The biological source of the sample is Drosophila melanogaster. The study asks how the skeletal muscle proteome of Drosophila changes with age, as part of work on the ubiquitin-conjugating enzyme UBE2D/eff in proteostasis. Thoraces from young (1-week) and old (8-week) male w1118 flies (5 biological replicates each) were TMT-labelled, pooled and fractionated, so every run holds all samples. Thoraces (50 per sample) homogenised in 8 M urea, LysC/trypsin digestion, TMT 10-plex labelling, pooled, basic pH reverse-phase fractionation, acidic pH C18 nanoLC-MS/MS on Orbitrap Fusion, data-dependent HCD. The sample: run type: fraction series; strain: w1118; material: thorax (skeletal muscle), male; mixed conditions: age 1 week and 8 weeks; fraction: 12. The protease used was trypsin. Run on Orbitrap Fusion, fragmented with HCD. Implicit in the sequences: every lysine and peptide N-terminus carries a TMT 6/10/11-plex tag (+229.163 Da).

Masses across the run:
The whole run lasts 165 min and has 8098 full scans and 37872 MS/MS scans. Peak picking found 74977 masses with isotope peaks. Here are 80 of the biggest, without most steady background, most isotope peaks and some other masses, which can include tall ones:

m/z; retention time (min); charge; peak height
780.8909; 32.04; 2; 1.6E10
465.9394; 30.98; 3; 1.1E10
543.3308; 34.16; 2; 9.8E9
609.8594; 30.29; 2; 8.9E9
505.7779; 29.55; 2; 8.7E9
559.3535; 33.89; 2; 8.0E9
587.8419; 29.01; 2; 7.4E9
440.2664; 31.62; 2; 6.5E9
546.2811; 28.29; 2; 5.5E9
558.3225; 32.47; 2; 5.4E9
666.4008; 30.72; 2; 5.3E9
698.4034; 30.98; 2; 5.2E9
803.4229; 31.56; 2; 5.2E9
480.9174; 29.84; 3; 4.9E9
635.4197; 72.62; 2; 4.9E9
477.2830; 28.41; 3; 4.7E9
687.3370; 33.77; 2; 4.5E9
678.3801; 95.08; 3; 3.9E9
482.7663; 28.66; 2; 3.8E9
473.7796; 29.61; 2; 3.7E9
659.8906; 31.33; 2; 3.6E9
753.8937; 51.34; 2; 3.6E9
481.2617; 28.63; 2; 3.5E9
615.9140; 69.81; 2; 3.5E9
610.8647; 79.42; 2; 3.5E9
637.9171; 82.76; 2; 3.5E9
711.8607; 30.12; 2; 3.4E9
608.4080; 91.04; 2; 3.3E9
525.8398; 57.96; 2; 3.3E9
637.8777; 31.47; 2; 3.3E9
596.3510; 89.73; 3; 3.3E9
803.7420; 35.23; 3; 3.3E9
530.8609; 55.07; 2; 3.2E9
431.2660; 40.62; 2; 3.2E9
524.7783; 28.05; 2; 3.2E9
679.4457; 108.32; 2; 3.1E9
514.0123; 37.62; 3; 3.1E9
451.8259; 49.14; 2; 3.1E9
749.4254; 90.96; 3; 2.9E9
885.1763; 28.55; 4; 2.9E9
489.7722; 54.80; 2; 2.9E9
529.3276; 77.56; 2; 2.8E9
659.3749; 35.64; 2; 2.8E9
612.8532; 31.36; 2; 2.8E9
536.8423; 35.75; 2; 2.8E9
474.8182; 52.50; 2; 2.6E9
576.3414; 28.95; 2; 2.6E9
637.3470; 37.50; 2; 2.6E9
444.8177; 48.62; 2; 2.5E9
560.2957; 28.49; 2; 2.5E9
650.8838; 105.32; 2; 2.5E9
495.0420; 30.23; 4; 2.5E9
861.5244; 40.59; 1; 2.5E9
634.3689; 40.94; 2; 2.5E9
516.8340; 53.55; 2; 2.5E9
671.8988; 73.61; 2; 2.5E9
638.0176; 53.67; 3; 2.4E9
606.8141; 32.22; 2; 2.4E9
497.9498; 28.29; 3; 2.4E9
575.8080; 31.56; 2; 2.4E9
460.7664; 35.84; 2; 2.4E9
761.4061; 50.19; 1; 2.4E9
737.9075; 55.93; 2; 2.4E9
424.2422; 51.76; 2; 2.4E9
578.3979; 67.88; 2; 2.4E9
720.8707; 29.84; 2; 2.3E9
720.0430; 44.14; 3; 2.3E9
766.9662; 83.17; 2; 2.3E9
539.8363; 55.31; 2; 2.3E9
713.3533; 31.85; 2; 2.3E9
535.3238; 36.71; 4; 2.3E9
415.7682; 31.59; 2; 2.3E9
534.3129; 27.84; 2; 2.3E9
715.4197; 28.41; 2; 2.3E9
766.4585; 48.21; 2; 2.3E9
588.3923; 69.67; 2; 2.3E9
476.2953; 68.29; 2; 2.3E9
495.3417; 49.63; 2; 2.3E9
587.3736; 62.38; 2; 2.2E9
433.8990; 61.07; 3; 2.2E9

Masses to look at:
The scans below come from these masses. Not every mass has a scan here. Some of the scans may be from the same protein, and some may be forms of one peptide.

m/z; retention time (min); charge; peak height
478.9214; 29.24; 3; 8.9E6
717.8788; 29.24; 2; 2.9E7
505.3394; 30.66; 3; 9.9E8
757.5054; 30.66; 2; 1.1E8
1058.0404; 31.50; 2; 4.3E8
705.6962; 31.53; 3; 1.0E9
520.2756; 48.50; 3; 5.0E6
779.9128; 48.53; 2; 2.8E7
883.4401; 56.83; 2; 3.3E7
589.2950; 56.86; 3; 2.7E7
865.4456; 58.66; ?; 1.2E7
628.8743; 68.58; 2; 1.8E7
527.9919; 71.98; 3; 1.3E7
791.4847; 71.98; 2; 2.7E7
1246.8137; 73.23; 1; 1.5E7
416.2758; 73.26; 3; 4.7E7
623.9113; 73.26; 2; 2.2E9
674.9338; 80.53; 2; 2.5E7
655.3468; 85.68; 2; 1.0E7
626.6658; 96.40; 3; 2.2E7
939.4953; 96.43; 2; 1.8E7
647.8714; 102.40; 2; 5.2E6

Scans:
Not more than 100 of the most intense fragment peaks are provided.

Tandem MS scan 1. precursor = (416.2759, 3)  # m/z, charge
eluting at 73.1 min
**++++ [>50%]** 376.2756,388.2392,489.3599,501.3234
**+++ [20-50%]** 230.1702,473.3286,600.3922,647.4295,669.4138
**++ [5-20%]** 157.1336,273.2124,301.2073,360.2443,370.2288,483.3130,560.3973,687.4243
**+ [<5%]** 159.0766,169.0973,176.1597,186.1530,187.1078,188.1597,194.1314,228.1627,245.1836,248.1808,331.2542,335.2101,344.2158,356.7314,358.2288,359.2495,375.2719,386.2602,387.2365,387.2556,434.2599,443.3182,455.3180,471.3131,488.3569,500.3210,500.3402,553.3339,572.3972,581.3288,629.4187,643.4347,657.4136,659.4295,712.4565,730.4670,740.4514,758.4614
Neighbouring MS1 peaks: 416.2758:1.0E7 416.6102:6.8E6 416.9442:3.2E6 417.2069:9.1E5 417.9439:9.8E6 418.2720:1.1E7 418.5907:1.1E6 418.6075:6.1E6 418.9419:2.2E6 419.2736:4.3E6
Peaks accounted for: 376.28 (y1+ +K), 489.36 (y2+ +L), 245.18 (y2++), 560.40 (y3+ +A), 647.43 (y4+ +S), 301.21 (b1+ +A), 388.24 (b2+ +S), 501.32 (b3+ +I), 600.39 (b4+ +V), 687.42 (b5+ +S), 758.46 (b6+ +A), 359.25 (y1-NH3+), 629.42 (y4-H2O+), 370.23 (b2-H2O+), 483.31 (b3-H2O+), 669.41 (b5-H2O+), 740.45 (b6-H2O+), 273.21 (a1+), 360.24 (a2+), 473.33 (a3+), 572.40 (a4+), 659.43 (a5+), 730.47 (a6+), 159.08 (internal SA), 169.10 (internal VS-H2O), 187.11 (internal VS), 230.17 (cleaved tag)
Peptide call: ASIVSALK (firm)

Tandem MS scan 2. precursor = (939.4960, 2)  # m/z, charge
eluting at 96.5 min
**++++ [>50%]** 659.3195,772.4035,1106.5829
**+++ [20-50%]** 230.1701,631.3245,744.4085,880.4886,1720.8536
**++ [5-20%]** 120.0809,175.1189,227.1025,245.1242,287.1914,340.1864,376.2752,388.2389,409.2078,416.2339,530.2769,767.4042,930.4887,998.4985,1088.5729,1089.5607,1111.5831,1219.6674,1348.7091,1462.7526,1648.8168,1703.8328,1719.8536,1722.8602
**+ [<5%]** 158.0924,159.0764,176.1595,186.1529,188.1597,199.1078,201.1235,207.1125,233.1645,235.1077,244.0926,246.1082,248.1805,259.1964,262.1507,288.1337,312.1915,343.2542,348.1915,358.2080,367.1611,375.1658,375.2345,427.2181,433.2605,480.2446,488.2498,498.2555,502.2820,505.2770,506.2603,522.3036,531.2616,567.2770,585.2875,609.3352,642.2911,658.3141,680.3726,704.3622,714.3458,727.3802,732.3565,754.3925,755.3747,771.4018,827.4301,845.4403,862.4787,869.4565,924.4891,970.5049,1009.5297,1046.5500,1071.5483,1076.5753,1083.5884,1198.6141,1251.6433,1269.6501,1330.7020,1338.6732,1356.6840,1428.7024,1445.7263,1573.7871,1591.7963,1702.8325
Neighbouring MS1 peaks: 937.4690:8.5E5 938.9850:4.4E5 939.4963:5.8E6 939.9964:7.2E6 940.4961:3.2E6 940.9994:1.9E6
Peaks accounted for: 175.12 (y1+ +R), 262.15 (y2+ +S), 375.23 (y3+ +L), 522.30 (y4+ +F), 609.34 (y5+ +S), 680.37 (y6+ +A), 767.40 (y7+ +S), 880.49 (y8+ +L), 1009.53 (y9+ +E), 1106.58 (y10+ +P), 1219.67 (y11+ +I), 1348.71 (y12+ +E), 1462.75 (y13+ +N), 1591.80 (y14+ +E), 287.19 (b1+ +G), 416.23 (b2+ +E), 530.28 (b3+ +N), 659.32 (b4+ +E), 772.40 (b5+ +I), 869.46 (b6+ +P), 998.50 (b7+ +E), 1111.58 (b8+ +L), 1198.61 (b9+ +S), 1269.65 (b10+ +A), 1356.68 (b11+ +S), 158.09 (y1-NH3+), 245.12 (y2-NH3+), 358.21 (y3-NH3+), 862.48 (y8-H2O+), 1088.57 (y10-H2O+), 1089.56 (y10-NH3+), 1330.70 (y12-H2O+), 1445.73 (y13-NH3+), 1573.79 (y14-H2O+), 642.29 (b4-NH3+), 754.39 (b5-H2O+), 755.37 (b5-NH3+), 1251.64 (b10-H2O+), 1338.67 (b11-H2O+), 259.20 (a1+), 388.24 (a2+), 502.28 (a3+), 631.32 (a4+), 744.41 (a5+), 970.50 (a7+), 1083.59 (a8+), 930.49 (p-H2O++), 159.08 (internal SA), 199.11 (internal PE-CO), 201.12 (internal LS), 207.11 (internal SF-CO), 227.10 (internal PE), 235.11 (internal SF), 244.09 (internal EN), 246.11 (internal SAS), 340.19 (internal EIP), 348.19 (internal SFL), 427.22 (internal PELS), 498.26 (internal PELSA), 585.29 (internal PELSAS), 120.08 (F immonium), 230.17 (cleaved tag)
Peptide call: GENEIPELSASFLSR (firm)

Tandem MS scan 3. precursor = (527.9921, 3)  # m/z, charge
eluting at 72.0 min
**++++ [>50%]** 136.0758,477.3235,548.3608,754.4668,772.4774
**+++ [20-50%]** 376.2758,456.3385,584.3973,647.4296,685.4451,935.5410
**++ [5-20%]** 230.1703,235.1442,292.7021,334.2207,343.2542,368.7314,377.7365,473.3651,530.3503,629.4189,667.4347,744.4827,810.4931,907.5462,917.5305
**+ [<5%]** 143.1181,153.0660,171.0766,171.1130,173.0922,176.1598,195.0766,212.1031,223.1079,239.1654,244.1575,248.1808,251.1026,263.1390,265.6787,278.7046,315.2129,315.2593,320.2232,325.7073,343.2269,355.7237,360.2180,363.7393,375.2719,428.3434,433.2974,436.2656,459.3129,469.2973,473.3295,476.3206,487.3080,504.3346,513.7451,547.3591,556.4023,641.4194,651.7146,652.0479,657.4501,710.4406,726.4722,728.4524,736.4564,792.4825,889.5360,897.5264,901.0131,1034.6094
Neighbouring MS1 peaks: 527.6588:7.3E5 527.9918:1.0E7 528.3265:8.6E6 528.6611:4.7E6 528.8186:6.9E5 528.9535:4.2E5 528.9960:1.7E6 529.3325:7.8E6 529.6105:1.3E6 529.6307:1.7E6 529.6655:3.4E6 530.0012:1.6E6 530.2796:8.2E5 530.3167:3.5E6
Peaks accounted for: 376.28 (y1+ +K), 477.32 (y2+ +T), 239.17 (y2++), 548.36 (y3+ +A), 647.43 (y4+ +V), 810.49 (y5+ +Y), 897.53 (y6+ +S), 343.25 (b1+ +L), 456.34 (b2+ +L), 584.40 (b3+ +Q), 685.45 (b4+ +T), 772.48 (b5+ +S), 935.54 (b6+ +Y), 1034.61 (b7+ +V), 459.31 (y2-H2O+), 530.35 (y3-H2O+), 265.68 (y3-H2O++), 629.42 (y4-H2O+), 315.21 (y4-H2O++), 792.48 (y5-H2O+), 667.43 (b4-H2O+), 754.47 (b5-H2O+), 917.53 (b6-H2O+), 315.26 (a1+), 428.34 (a2+), 556.40 (a3+), 657.45 (a4+), 744.48 (a5+), 907.55 (a6+), 143.12 (internal VA-CO), 171.11 (internal VA), 173.09 (internal AT), 223.11 (internal SY-CO), 235.14 (internal YV-CO), 251.10 (internal SY), 263.14 (internal YV), 136.08 (Y immonium), 230.17 (cleaved tag)
Peptide call: LLQTSYVATK (firm)

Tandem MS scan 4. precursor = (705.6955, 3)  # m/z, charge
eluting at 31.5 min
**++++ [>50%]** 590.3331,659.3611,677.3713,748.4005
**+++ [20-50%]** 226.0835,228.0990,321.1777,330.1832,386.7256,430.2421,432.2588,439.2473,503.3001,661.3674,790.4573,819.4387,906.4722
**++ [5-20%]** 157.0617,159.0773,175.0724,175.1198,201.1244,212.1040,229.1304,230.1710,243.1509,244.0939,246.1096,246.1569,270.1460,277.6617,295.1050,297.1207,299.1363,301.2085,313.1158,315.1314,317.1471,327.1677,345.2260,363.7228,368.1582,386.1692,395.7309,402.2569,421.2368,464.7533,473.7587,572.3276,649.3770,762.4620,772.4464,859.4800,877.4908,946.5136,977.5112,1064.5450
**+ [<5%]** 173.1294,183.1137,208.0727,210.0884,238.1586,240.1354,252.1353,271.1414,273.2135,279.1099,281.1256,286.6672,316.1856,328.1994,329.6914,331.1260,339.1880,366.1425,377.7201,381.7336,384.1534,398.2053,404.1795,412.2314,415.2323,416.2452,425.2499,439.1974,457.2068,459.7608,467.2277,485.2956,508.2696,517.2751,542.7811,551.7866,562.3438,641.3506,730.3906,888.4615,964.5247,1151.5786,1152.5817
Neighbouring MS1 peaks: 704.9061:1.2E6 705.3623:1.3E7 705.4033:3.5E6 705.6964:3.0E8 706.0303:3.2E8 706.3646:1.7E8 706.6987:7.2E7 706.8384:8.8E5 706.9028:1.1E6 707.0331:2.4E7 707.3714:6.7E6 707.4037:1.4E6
Peaks accounted for: 175.12 (y1+ +R), 246.16 (y2+ +A), 345.23 (y3+ +V), 432.26 (y4+ +S), 661.37 (y7+ +ASA), 748.40 (y8+ +S), 819.44 (y9+ +A), 906.47 (y10+ +S), 977.51 (y11+ +A), 1064.55 (y12+ +S), 1151.58 (y13+ +S), 301.21 (b1+ +A), 402.26 (b2+ +T), 503.30 (b3+ +T), 590.33 (b4+ +S), 677.37 (b5+ +S), 790.46 (b6+ +L), 877.49 (b7+ +S), 964.52 (b8+ +S), 229.13 (y2-NH3+), 328.20 (y3-NH3+), 415.23 (y4-NH3+), 243.15 (y5-H2O++), 286.67 (y6-H2O++), 730.39 (y8-H2O+), 888.46 (y10-H2O+), 485.30 (b3-H2O+), 572.33 (b4-H2O+), 659.36 (b5-H2O+), 772.45 (b6-H2O+), 859.48 (b7-H2O+), 946.51 (b8-H2O+), 273.21 (a1+), 562.34 (a4+), 649.38 (a5+), 762.46 (a6+), 157.06 (internal SS-H2O), 159.08 (internal SA), 173.13 (internal SL-CO), 175.07 (internal SS), 183.11 (internal SL-H2O), 201.12 (internal SL), 228.10 (internal SSA-H2O), 246.11 (internal SSA), 317.15 (internal SASA), 230.17 (cleaved tag), 1152.58 (y13+ 13C)
Peptide call: ATTSSLSSSSASASASASVAR (firm)

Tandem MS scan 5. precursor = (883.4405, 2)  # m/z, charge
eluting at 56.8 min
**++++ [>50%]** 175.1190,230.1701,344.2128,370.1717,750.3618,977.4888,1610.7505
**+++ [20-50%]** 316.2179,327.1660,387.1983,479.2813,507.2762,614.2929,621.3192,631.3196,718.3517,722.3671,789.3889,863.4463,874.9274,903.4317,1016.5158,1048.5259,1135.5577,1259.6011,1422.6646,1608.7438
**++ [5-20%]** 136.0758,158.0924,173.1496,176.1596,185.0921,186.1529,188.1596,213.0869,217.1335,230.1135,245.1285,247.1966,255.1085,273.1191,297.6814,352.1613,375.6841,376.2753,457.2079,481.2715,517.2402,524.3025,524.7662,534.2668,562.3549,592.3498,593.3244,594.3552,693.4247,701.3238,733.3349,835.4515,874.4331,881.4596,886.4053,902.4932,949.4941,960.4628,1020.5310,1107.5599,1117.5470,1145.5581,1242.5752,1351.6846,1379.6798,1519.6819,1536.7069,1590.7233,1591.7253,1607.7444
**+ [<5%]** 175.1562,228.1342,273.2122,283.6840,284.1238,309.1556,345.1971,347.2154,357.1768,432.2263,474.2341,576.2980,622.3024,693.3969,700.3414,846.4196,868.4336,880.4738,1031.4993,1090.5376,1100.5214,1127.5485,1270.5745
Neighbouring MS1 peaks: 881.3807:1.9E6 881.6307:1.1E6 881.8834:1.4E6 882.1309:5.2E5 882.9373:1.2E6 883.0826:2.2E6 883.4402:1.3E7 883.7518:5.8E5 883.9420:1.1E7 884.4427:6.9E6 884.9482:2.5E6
Peaks accounted for: 175.12 (y1+ +R), 387.20 (y3+ +PD), 534.27 (y4+ +F), 631.32 (y5+ +P), 718.35 (y6+ +S), 789.39 (y7+ +A), 903.43 (y8+ +N), 1016.52 (y9+ +L), 1145.56 (y10+ +E), 1259.60 (y11+ +N), 1422.66 (y12+ +Y), 344.21 (b1+ +N), 507.28 (b2+ +Y), 621.32 (b3+ +N), 750.36 (b4+ +E), 863.45 (b5+ +L), 977.49 (b6+ +N), 1048.53 (b7+ +A), 1135.56 (b8+ +S), 1379.68 (b10+ +PF), 158.09 (y1-NH3+), 273.12 (y2-NH3+), 370.17 (y3-NH3+), 517.24 (y4-NH3+), 614.29 (y5-NH3+), 700.34 (y6-H2O+), 701.32 (y6-NH3+), 886.41 (y8-NH3+), 1127.55 (y10-H2O+), 1242.58 (y11-NH3+), 733.33 (b4-NH3+), 846.42 (b5-NH3+), 960.46 (b6-NH3+), 1031.50 (b7-NH3+), 1117.55 (b8-H2O+), 316.22 (a1+), 479.28 (a2+), 593.32 (a3+), 722.37 (a4+), 835.45 (a5+), 949.49 (a6+), 1020.53 (a7+), 1107.56 (a8+), 1351.68 (a10+), 874.43 (p-H2O++), 874.93 (p-NH3++), 185.09 (internal SP), 213.09 (internal PD), 217.13 (internal PF-CO), 228.13 (internal LN), 245.13 (internal PF), 357.18 (internal NEL), 457.21 (internal PFPD), 136.08 (Y immonium), 230.17 (cleaved tag)
Peptide call: NYNELNASPFPDR (firm)

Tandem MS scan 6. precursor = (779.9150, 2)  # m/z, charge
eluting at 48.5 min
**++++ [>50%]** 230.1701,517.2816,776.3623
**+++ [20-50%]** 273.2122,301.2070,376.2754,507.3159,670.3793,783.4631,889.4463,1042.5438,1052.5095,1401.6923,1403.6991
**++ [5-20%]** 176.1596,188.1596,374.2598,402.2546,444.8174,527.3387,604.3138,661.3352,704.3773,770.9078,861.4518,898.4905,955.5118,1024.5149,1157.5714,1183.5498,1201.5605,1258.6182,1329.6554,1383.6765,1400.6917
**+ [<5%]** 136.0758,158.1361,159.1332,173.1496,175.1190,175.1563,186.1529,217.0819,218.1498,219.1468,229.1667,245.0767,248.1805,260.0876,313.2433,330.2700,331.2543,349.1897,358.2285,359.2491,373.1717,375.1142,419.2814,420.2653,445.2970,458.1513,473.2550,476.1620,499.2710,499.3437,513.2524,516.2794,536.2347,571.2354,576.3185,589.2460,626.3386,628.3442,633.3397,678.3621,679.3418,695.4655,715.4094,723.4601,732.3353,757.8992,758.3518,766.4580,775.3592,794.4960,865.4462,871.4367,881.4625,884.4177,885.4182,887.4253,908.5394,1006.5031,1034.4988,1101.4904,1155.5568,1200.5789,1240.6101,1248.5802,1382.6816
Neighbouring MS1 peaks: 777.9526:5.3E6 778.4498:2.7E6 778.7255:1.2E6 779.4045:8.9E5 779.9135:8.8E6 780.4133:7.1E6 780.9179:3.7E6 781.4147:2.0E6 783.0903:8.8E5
Peaks accounted for: 376.28 (y1+ +K), 507.32 (y2+ +M), 670.38 (y3+ +Y), 783.46 (y4+ +L), 898.49 (y5+ +D), 955.51 (y6+ +G), 1042.54 (y7+ +S), 1157.57 (y8+ +D), 1258.62 (y9+ +T), 301.21 (b1+ +A), 402.25 (b2+ +T), 517.28 (b3+ +D), 604.31 (b4+ +S), 661.34 (b5+ +G), 776.36 (b6+ +D), 889.45 (b7+ +L), 1052.51 (b8+ +Y), 1183.55 (b9+ +M), 359.25 (y1-NH3+), 881.46 (y5-NH3+), 1240.61 (y9-H2O+), 499.27 (b3-H2O+), 758.35 (b6-H2O+), 871.44 (b7-H2O+), 1034.50 (b8-H2O+), 273.21 (a1+), 374.26 (a2+), 576.32 (a4+), 633.34 (a5+), 861.45 (a7+), 1024.51 (a8+), 1155.56 (a9+), 770.91 (p-H2O++), 217.08 (internal TD), 260.09 (internal DSG), 373.17 (internal SGDL), 375.11 (internal DSGD), 136.08 (Y immonium), 230.17 (cleaved tag)
Peptide call: ATDSGDLYMK (firm)

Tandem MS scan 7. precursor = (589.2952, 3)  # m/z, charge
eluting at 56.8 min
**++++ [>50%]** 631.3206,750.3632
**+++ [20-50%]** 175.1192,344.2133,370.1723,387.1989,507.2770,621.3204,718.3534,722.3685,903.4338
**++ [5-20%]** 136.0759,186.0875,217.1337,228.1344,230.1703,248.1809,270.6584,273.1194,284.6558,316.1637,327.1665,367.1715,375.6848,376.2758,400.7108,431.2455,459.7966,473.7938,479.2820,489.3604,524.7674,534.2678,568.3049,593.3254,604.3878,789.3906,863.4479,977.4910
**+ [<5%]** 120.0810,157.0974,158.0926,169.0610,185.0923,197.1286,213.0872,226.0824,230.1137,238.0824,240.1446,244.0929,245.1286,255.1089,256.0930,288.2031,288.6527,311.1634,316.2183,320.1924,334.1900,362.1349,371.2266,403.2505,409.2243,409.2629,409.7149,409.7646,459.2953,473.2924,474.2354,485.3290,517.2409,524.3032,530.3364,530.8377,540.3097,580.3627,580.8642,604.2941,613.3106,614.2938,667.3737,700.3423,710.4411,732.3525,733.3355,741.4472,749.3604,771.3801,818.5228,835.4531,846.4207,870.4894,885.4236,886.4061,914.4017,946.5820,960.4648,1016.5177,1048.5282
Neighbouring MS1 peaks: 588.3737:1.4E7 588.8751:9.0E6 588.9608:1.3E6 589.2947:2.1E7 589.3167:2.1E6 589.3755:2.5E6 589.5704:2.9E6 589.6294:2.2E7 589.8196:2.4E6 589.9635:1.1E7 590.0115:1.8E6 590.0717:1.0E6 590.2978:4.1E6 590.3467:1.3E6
Same neutral mass as scan 5, at another charge and at about the same time. Recurring here: scan 5's y1+, y3+, y4+, y5+, y6+, y7+, y8+ and y9+.
Peaks accounted for: 175.12 (y1+ +R), 387.20 (y3+ +PD), 534.27 (y4+ +F), 631.32 (y5+ +P), 316.16 (y5++), 718.35 (y6+ +S), 789.39 (y7+ +A), 903.43 (y8+ +N), 1016.52 (y9+ +L), 344.21 (b1+ +N), 507.28 (b2+ +Y), 621.32 (b3+ +N), 750.36 (b4+ +E), 863.45 (b5+ +L), 977.49 (b6+ +N), 1048.53 (b7+ +A), 158.09 (y1-NH3+), 273.12 (y2-NH3+), 370.17 (y3-NH3+), 517.24 (y4-NH3+), 613.31 (y5-H2O+), 614.29 (y5-NH3+), 700.34 (y6-H2O+), 771.38 (y7-H2O+), 885.42 (y8-H2O+), 886.41 (y8-NH3+), 604.29 (b3-NH3+), 732.35 (b4-H2O+), 733.34 (b4-NH3+), 846.42 (b5-NH3+), 960.46 (b6-NH3+), 316.22 (a1+), 479.28 (a2+), 593.33 (a3+), 722.37 (a4+), 835.45 (a5+), 157.10 (internal SP-CO), 185.09 (internal SP), 186.09 (internal NA), 213.09 (internal PD), 217.13 (internal PF-CO), 226.08 (internal NE-H2O), 228.13 (internal LN), 244.09 (internal NE), 245.13 (internal PF), 120.08 (F immonium), 136.08 (Y immonium), 230.17 (cleaved tag)
Peptide call: NYNELNASPFPDR (firm)

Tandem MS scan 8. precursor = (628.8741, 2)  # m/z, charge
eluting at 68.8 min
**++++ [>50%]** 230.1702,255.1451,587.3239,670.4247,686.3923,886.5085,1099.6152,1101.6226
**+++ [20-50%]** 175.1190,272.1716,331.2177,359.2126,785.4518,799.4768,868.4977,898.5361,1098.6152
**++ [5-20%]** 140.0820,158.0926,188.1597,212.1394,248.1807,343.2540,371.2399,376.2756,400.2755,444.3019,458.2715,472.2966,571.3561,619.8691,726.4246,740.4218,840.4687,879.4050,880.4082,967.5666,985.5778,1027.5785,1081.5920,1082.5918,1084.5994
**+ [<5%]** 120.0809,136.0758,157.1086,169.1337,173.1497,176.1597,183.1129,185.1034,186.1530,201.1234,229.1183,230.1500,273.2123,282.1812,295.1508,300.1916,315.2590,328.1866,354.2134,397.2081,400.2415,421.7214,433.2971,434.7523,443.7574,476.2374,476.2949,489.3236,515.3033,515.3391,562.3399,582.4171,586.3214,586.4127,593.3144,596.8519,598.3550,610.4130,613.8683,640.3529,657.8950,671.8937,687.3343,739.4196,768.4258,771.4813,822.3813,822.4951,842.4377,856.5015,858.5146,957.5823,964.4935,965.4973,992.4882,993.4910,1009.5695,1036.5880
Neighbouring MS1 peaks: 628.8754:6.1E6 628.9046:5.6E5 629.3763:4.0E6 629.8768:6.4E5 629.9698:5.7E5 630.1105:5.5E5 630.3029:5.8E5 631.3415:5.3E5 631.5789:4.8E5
Peaks accounted for: 175.12 (y1+ +R), 272.17 (y2+ +P), 371.24 (y3+ +V), 458.27 (y4+ +S), 571.36 (y5+ +I), 670.42 (y6+ +V), 785.45 (y7+ +D), 898.54 (y8+ +I), 359.21 (b1+ +E), 472.30 (b2+ +I), 587.32 (b3+ +D), 686.39 (b4+ +V), 799.48 (b5+ +I), 886.51 (b6+ +S), 985.58 (b7+ +V), 157.11 (y1-H2O+), 158.09 (y1-NH3+), 255.15 (y2-NH3+), 354.21 (y3-NH3+), 768.43 (y7-NH3+), 868.50 (b6-H2O+), 967.57 (b7-H2O+), 331.22 (a1+), 444.30 (a2+), 771.48 (a5+), 858.51 (a6+), 957.58 (a7+), 619.87 (p-H2O++), 183.11 (internal IS-H2O), 201.12 (internal IS), 229.12 (internal ID), 282.18 (internal VIS-H2O), 300.19 (internal VIS), 328.19 (internal IDV), 230.17 (cleaved tag)
Peptide call: EIDVISVPR (firm)

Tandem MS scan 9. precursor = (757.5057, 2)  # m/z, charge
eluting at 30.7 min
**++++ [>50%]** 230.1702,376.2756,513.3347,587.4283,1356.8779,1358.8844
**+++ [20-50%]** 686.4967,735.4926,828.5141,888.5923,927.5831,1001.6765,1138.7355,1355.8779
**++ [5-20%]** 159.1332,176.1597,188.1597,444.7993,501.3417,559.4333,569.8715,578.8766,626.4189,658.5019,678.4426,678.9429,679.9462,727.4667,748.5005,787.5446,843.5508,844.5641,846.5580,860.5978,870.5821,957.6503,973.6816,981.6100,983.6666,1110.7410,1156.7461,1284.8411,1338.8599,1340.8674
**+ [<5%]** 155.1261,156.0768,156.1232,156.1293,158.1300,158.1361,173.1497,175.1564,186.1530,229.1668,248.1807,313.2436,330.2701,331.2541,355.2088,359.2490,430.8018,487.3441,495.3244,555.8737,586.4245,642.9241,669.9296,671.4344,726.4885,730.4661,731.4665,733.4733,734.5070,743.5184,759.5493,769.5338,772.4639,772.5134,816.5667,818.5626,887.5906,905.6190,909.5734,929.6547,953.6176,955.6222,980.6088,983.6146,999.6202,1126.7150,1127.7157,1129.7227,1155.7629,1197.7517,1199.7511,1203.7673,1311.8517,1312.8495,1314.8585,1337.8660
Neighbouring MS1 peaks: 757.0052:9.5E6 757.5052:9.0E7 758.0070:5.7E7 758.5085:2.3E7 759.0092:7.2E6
Peaks accounted for: 376.28 (y1+ +K), 513.33 (y2+ +H), 626.42 (y3+ +I), 727.47 (y4+ +T), 828.51 (y5+ +T), 927.58 (y6+ +V), 587.43 (b1+ +K), 686.50 (b2+ +V), 787.54 (b3+ +T), 888.59 (b4+ +T), 444.80 (b4++), 1001.68 (b5+ +I), 501.34 (b5++), 1138.74 (b6+ +H), 569.87 (b6++), 359.25 (y1-NH3+), 495.32 (y2-H2O+), 909.57 (y6-H2O+), 769.53 (b3-H2O+), 870.58 (b4-H2O+), 983.67 (b5-H2O+), 559.43 (a1+), 658.50 (a2+), 759.55 (a3+), 860.60 (a4+), 973.68 (a5+), 1110.74 (a6+), 748.50 (p-H2O++), 230.17 (cleaved tag)
Peptide call: KVTTIHK (firm)

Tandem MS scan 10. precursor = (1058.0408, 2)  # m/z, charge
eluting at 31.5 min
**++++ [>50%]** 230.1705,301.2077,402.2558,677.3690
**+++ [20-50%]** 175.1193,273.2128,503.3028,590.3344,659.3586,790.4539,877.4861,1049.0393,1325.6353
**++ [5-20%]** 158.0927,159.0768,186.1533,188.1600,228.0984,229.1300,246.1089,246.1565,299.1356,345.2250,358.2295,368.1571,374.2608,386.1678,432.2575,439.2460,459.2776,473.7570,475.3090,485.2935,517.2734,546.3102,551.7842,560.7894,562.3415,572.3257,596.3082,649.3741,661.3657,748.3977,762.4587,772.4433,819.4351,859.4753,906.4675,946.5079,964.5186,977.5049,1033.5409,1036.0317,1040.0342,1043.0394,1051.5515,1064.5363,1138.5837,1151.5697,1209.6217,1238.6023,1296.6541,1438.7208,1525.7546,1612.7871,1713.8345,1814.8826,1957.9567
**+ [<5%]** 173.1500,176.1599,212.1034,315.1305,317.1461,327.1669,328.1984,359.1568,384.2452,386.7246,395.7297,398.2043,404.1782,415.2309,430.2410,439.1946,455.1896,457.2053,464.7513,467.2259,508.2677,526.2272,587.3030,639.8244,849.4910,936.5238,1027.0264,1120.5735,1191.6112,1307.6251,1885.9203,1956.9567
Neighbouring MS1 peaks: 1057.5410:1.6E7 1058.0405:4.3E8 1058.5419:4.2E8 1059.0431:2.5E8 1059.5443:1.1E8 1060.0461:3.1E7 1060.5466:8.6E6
Same neutral mass as scan 4, in a different charge state and at about the same time. The peaks in common include scan 4's y4+, y7+, y8+, y9+, y10+, y11+, y12+ and y13+.
Peaks accounted for: 175.12 (y1+ +R), 246.16 (y2+ +A), 345.23 (y3+ +V), 432.26 (y4+ +S), 661.37 (y7+ +ASA), 748.40 (y8+ +S), 819.44 (y9+ +A), 906.47 (y10+ +S), 977.50 (y11+ +A), 1064.54 (y12+ +S), 1151.57 (y13+ +S), 1238.60 (y14+ +S), 1325.64 (y15+ +S), 1438.72 (y16+ +L), 1713.83 (y19+ +TSS), 1814.88 (y20+ +T), 301.21 (b1+ +A), 402.26 (b2+ +T), 503.30 (b3+ +T), 590.33 (b4+ +S), 677.37 (b5+ +S), 790.45 (b6+ +L), 877.49 (b7+ +S), 964.52 (b8+ +S), 1051.55 (b9+ +S), 1138.58 (b10+ +S), 1209.62 (b11+ +A), 1296.65 (b12+ +S), 1525.75 (b15+ +ASA), 1612.79 (b16+ +S), 158.09 (y1-NH3+), 229.13 (y2-NH3+), 328.20 (y3-NH3+), 415.23 (y4-NH3+), 1307.63 (y15-H2O+), 384.25 (b2-H2O+), 485.29 (b3-H2O+), 572.33 (b4-H2O+), 659.36 (b5-H2O+), 772.44 (b6-H2O+), 859.48 (b7-H2O+), 946.51 (b8-H2O+), 1033.54 (b9-H2O+), 1120.57 (b10-H2O+), 1191.61 (b11-H2O+), 273.21 (a1+), 374.26 (a2+), 475.31 (a3+), 562.34 (a4+), 649.37 (a5+), 762.46 (a6+), 849.49 (a7+), 936.52 (a8+), 1049.04 (p-H2O++), 159.08 (internal SA), 228.10 (internal SSA-H2O), 246.11 (internal SSA), 317.15 (internal SASA), 230.17 (cleaved tag)
Peptide call: ATTSSLSSSSASASASASVAR (firm)

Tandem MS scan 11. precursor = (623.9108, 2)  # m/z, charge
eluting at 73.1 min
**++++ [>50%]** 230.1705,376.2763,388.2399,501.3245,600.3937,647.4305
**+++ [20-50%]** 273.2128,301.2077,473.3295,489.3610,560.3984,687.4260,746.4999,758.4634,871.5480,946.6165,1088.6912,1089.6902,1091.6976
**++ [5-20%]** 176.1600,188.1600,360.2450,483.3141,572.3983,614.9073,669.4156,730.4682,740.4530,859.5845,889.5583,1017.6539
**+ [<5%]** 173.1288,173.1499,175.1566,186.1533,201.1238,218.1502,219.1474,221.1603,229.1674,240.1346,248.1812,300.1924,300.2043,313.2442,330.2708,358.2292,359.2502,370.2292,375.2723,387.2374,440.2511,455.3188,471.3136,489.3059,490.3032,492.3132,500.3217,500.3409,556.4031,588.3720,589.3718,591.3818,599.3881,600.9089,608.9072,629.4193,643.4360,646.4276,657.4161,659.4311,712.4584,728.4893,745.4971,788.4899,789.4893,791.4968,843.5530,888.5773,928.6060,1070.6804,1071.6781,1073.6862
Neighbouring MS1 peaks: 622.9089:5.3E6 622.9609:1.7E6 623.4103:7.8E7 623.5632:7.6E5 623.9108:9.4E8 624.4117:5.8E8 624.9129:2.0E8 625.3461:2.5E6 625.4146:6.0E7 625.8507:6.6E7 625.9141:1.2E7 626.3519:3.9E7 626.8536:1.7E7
Same neutral mass as scan 1, at another charge and at about the same time. Shared peaks include that scan's b3+, b4+, b5+, b6+, y1+, y2+, y3+ and y4+.
Peaks accounted for: 376.28 (y1+ +K), 489.36 (y2+ +L), 560.40 (y3+ +A), 647.43 (y4+ +S), 746.50 (y5+ +V), 859.58 (y6+ +I), 946.62 (y7+ +S), 301.21 (b1+ +A), 388.24 (b2+ +S), 501.32 (b3+ +I), 600.39 (b4+ +V), 687.43 (b5+ +S), 758.46 (b6+ +A), 871.55 (b7+ +L), 359.25 (y1-NH3+), 629.42 (y4-H2O+), 728.49 (y5-H2O+), 928.61 (y7-H2O+), 370.23 (b2-H2O+), 483.31 (b3-H2O+), 669.42 (b5-H2O+), 740.45 (b6-H2O+), 273.21 (a1+), 360.25 (a2+), 473.33 (a3+), 572.40 (a4+), 659.43 (a5+), 730.47 (a6+), 843.55 (a7+), 614.91 (p-H2O++), 173.13 (internal SI-CO), 201.12 (internal SI), 300.19 (internal SIV), 230.17 (cleaved tag)
Peptide call: ASIVSALK (firm)

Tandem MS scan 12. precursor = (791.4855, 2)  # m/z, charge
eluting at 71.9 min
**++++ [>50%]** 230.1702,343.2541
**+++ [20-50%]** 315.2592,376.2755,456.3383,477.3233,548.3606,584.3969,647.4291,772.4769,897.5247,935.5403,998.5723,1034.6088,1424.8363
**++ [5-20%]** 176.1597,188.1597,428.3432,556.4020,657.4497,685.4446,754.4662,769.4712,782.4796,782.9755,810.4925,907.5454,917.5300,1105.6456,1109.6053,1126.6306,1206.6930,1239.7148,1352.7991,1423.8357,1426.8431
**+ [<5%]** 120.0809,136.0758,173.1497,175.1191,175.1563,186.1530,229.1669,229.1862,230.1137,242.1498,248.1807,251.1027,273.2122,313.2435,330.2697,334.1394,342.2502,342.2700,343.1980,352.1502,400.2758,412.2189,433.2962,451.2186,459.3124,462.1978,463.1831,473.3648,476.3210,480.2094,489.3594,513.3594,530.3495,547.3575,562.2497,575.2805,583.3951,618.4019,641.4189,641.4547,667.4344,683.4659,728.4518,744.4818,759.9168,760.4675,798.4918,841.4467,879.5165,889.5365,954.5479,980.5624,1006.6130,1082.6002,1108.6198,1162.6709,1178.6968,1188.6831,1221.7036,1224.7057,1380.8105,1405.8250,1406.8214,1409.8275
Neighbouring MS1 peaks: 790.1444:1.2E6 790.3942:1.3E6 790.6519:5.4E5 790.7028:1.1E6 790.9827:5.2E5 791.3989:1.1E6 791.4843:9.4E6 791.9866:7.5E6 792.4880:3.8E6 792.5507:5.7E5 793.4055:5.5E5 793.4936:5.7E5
The same neutral mass as scan 3, in a different charge state and at about the same time. Recurring here: that scan's b6+, b7+, y1+, y2+, y3+, y4+, y5+ and y6+.
Peaks accounted for: 376.28 (y1+ +K), 477.32 (y2+ +T), 548.36 (y3+ +A), 647.43 (y4+ +V), 810.49 (y5+ +Y), 897.52 (y6+ +S), 998.57 (y7+ +T), 1126.63 (y8+ +Q), 1239.71 (y9+ +L), 343.25 (b1+ +L), 456.34 (b2+ +L), 584.40 (b3+ +Q), 685.44 (b4+ +T), 772.48 (b5+ +S), 935.54 (b6+ +Y), 1034.61 (b7+ +V), 1105.65 (b8+ +A), 1206.69 (b9+ +T), 459.31 (y2-H2O+), 530.35 (y3-H2O+), 879.52 (y6-H2O+), 980.56 (y7-H2O+), 1108.62 (y8-H2O+), 1109.61 (y8-NH3+), 1221.70 (y9-H2O+), 667.43 (b4-H2O+), 754.47 (b5-H2O+), 917.53 (b6-H2O+), 1188.68 (b9-H2O+), 315.26 (a1+), 428.34 (a2+), 556.40 (a3+), 657.45 (a4+), 744.48 (a5+), 907.55 (a6+), 1006.61 (a7+), 1178.70 (a9+), 782.48 (p-H2O++), 782.98 (p-NH3++), 230.11 (internal QT), 242.15 (internal LQ), 251.10 (internal SY), 334.14 (internal TSY-H2O), 343.20 (internal LQT), 352.15 (internal TSY), 451.22 (internal TSYV), 480.21 (internal QTSY), 136.08 (Y immonium), 230.17 (cleaved tag)
Peptide call: LLQTSYVATK (firm)

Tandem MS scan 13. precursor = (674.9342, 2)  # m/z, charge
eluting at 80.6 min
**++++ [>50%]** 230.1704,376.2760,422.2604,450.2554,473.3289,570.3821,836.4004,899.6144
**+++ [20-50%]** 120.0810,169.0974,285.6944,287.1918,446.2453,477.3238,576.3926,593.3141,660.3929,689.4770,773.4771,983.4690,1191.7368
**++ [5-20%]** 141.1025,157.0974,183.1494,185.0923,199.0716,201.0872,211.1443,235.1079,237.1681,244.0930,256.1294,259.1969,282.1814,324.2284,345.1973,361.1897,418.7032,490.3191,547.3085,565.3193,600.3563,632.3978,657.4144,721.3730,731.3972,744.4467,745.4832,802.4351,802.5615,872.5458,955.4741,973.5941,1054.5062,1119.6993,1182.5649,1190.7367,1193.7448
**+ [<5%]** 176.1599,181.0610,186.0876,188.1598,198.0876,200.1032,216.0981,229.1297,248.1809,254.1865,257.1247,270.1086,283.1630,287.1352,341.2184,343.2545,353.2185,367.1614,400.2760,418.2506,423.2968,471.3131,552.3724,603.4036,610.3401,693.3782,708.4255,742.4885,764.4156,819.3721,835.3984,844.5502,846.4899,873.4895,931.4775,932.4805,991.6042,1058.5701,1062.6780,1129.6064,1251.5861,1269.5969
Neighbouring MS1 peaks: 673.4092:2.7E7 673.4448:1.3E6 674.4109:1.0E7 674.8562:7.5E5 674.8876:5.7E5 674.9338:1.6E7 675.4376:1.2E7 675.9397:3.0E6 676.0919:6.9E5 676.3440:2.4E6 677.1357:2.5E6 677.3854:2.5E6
Peaks accounted for: 376.28 (y1+ +K), 477.32 (y2+ +T), 576.39 (y3+ +V), 689.48 (y4+ +L), 802.56 (y5+ +L), 899.61 (y6+ +P), 1062.68 (y7+ +Y), 287.19 (b1+ +G), 450.26 (b2+ +Y), 547.31 (b3+ +P), 660.39 (b4+ +L), 773.48 (b5+ +L), 872.55 (b6+ +V), 973.59 (b7+ +T), 259.20 (a1+), 422.26 (a2+), 632.40 (a4+), 745.48 (a5+), 844.55 (a6+), 324.23 (internal PLL), 423.30 (internal PLLV), 230.17 (cleaved tag)
Peptide call: GYPLLVTK (firm)

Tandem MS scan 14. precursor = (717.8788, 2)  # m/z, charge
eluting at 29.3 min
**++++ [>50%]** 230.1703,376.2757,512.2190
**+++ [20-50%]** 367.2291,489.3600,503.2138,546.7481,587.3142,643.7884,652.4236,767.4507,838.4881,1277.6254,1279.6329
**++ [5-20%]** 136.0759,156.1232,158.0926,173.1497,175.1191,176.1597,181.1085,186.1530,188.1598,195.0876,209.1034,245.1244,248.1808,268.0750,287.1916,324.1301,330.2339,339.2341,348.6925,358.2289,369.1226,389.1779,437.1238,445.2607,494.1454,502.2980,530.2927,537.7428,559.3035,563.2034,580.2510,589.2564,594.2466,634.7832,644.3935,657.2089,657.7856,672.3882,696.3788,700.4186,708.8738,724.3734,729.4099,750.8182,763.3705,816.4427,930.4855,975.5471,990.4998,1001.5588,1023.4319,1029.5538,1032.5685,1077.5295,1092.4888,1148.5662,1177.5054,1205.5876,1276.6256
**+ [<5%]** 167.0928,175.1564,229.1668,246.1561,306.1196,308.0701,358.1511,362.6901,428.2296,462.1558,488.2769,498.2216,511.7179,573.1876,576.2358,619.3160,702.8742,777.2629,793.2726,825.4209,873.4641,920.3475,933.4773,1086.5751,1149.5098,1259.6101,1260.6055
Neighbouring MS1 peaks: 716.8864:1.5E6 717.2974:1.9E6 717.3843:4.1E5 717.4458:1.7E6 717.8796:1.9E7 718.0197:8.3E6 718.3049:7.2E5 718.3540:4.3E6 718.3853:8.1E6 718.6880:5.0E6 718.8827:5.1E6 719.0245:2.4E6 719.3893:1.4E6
Peaks accounted for: 175.12 (y1+ +R), 619.32 (y7+), 763.37 (y9+ +GS), 933.48 (y11+ +GL), 990.50 (y12+ +G), 1077.53 (y13+ +S), 1148.57 (y14+ +A), 287.19 (b1+ +G), 358.23 (b2+ +A), 445.26 (b3+ +S), 559.30 (b5+ +GG), 672.39 (b6+ +L), 729.41 (b7+ +G), 816.44 (b8+ +S), 873.46 (b9+ +G), 930.49 (b10+ +G), 1029.55 (b11+ +V), 1086.58 (b12+ +G), 158.09 (y1-NH3+), 245.12 (y2-NH3+), 389.18 (y4-NH3+), 330.23 (a2+), 644.39 (a6+), 1001.56 (a11+), 708.87 (p-H2O++), 230.17 (cleaved tag)
Peptide call: GASGGLGSGGVGSSR (good)

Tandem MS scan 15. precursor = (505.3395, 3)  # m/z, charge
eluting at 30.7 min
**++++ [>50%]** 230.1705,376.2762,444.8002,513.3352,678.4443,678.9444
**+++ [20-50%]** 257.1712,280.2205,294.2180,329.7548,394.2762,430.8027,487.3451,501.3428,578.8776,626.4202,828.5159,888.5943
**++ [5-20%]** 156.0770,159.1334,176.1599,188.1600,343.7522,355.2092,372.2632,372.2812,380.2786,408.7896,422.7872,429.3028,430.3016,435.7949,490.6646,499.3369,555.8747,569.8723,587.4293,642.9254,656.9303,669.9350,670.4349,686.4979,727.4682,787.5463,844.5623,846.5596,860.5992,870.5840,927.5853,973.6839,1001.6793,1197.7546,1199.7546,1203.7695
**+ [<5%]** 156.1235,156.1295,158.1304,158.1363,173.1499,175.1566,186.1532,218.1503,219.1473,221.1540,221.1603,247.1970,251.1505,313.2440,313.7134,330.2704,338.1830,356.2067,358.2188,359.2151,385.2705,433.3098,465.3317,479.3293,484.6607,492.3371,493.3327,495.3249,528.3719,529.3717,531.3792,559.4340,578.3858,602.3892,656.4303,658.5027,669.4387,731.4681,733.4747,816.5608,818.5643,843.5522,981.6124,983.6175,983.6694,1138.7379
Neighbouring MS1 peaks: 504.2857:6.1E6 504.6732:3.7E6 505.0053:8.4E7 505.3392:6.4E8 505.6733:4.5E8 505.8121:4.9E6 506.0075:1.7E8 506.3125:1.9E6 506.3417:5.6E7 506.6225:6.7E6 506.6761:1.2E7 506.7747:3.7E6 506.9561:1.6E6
The same neutral mass as scan 9, in a different charge state and at about the same time. Shared peaks include that scan's b6+, b6++, y1+, y2+, y3+, y4+, y5+ and y6+.
Peaks accounted for: 376.28 (y1+ +K), 513.34 (y2+ +H), 257.17 (y2++), 626.42 (y3+ +I), 313.71 (y3++), 727.47 (y4+ +T), 828.52 (y5+ +T), 927.59 (y6+ +V), 587.43 (b1+ +K), 294.22 (b1++), 686.50 (b2+ +V), 343.75 (b2++), 787.55 (b3+ +T), 394.28 (b3++), 888.59 (b4+ +T), 444.80 (b4++), 1001.68 (b5+ +I), 501.34 (b5++), 1138.74 (b6+ +H), 569.87 (b6++), 495.32 (y2-H2O+), 385.27 (b3-H2O++), 870.58 (b4-H2O+), 435.79 (b4-H2O++), 983.67 (b5-H2O+), 492.34 (b5-H2O++), 559.43 (a1+), 658.50 (a2+), 860.60 (a4+), 973.68 (a5+), 499.34 (p-H2O+++), 251.15 (internal IH), 230.17 (cleaved tag)
Peptide call: KVTTIHK (firm)

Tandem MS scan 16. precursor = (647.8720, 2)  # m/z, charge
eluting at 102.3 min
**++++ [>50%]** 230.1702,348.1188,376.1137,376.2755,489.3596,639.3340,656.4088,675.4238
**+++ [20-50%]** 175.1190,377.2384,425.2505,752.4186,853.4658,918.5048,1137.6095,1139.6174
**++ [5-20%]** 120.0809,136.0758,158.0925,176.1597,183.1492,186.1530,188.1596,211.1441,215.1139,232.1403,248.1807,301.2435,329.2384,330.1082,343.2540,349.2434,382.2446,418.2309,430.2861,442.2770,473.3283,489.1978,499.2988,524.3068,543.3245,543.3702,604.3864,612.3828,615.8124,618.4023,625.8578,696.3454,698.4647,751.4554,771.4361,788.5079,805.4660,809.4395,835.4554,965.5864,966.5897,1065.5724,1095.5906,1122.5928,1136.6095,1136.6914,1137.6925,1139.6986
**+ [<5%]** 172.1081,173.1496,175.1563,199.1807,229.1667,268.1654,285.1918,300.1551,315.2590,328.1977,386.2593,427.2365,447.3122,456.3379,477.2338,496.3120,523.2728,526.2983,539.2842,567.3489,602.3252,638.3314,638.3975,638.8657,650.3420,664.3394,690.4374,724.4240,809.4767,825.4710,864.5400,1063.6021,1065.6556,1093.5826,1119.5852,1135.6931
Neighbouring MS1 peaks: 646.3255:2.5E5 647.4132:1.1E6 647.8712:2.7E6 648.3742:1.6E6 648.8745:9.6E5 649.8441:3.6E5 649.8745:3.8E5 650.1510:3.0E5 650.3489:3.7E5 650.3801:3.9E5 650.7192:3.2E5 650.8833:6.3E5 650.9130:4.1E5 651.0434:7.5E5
Peaks accounted for: 175.12 (y1+ +R), 232.14 (y2+ +G), 442.28 (y4+ +PI), 543.32 (y5+ +T), 656.41 (y6+ +I), 771.44 (y7+ +D), 918.50 (y8+ +F), 377.24 (b1+ +F), 524.31 (b2+ +F), 639.33 (b3+ +D), 752.42 (b4+ +I), 853.47 (b5+ +T), 1063.60 (b7+ +PI), 158.09 (y1-NH3+), 215.11 (y2-NH3+), 328.20 (y3-NH3+), 425.25 (y4-NH3+), 526.30 (y5-NH3+), 638.40 (y6-H2O+), 835.46 (b5-H2O+), 349.24 (a1+), 496.31 (a2+), 724.42 (a4+), 825.47 (a5+), 638.87 (p-H2O++), 268.17 (internal PIG), 477.23 (internal FDIT), 120.08 (F immonium), 230.17 (cleaved tag)
Peptide call: FFDITPIGR (firm)

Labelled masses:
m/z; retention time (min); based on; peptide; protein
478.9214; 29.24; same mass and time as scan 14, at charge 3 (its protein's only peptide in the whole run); GASGGLGSGGVGSSR; Alk (rests on one peptide)
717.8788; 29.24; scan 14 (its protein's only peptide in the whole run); GASGGLGSGGVGSSR; Alk (rests on one peptide)
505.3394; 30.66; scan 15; KVTTIHK; Idh3g
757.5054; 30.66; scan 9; KVTTIHK; Idh3g
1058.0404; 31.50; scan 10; ATTSSLSSSSASASASASVAR; Zasp52
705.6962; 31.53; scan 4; ATTSSLSSSSASASASASVAR; Zasp52
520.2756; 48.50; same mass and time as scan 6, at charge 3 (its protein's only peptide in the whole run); ATDSGDLYMK; DnaJ-H (rests on one peptide)
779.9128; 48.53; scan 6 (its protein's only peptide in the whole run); ATDSGDLYMK; DnaJ-H (rests on one peptide)
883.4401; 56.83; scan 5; NYNELNASPFPDR; Zasp52
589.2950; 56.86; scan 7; NYNELNASPFPDR; Zasp52
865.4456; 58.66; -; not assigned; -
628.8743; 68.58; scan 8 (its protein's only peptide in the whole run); EIDVISVPR; Klp10A (rests on one peptide)
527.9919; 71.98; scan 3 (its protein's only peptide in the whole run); LLQTSYVATK; MsrA (rests on one peptide)
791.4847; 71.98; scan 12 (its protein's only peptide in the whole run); LLQTSYVATK; MsrA (rests on one peptide)
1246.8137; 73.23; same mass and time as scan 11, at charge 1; ASIVSALK; Zasp52
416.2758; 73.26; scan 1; ASIVSALK; Zasp52
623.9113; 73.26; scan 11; ASIVSALK; Zasp52
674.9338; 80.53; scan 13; GYPLLVTK; Idh3g
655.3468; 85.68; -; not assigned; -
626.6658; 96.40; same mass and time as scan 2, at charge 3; GENEIPELSASFLSR; MRP
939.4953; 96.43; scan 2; GENEIPELSASFLSR; MRP
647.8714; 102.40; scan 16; FFDITPIGR; MRP

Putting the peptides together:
- Scans 1, 4, 5, 7, 10 and 11: 3 peptides of PDZ and LIM domain protein Zasp (Zasp52, A1ZA47). These scans cover residues 1133-1140, 1546-1558 and 1854-1874 of its 2194 residues.
- Scans 2 and 16: 2 peptides of ABC-type glutathione-S-conjugate transporter (MRP, Q7KTC0). These scans cover residues 220-234 and 1080-1088 of its 1549 residues.
- Scans 9, 13 and 15: 2 peptides of Isocitrate dehydrogenase (NAD(+)) 3 non-catalytic subunit gamma, isoform A (Idh3g, Q8MT18). These scans cover residues 20-27 and 218-224 of its 402 residues.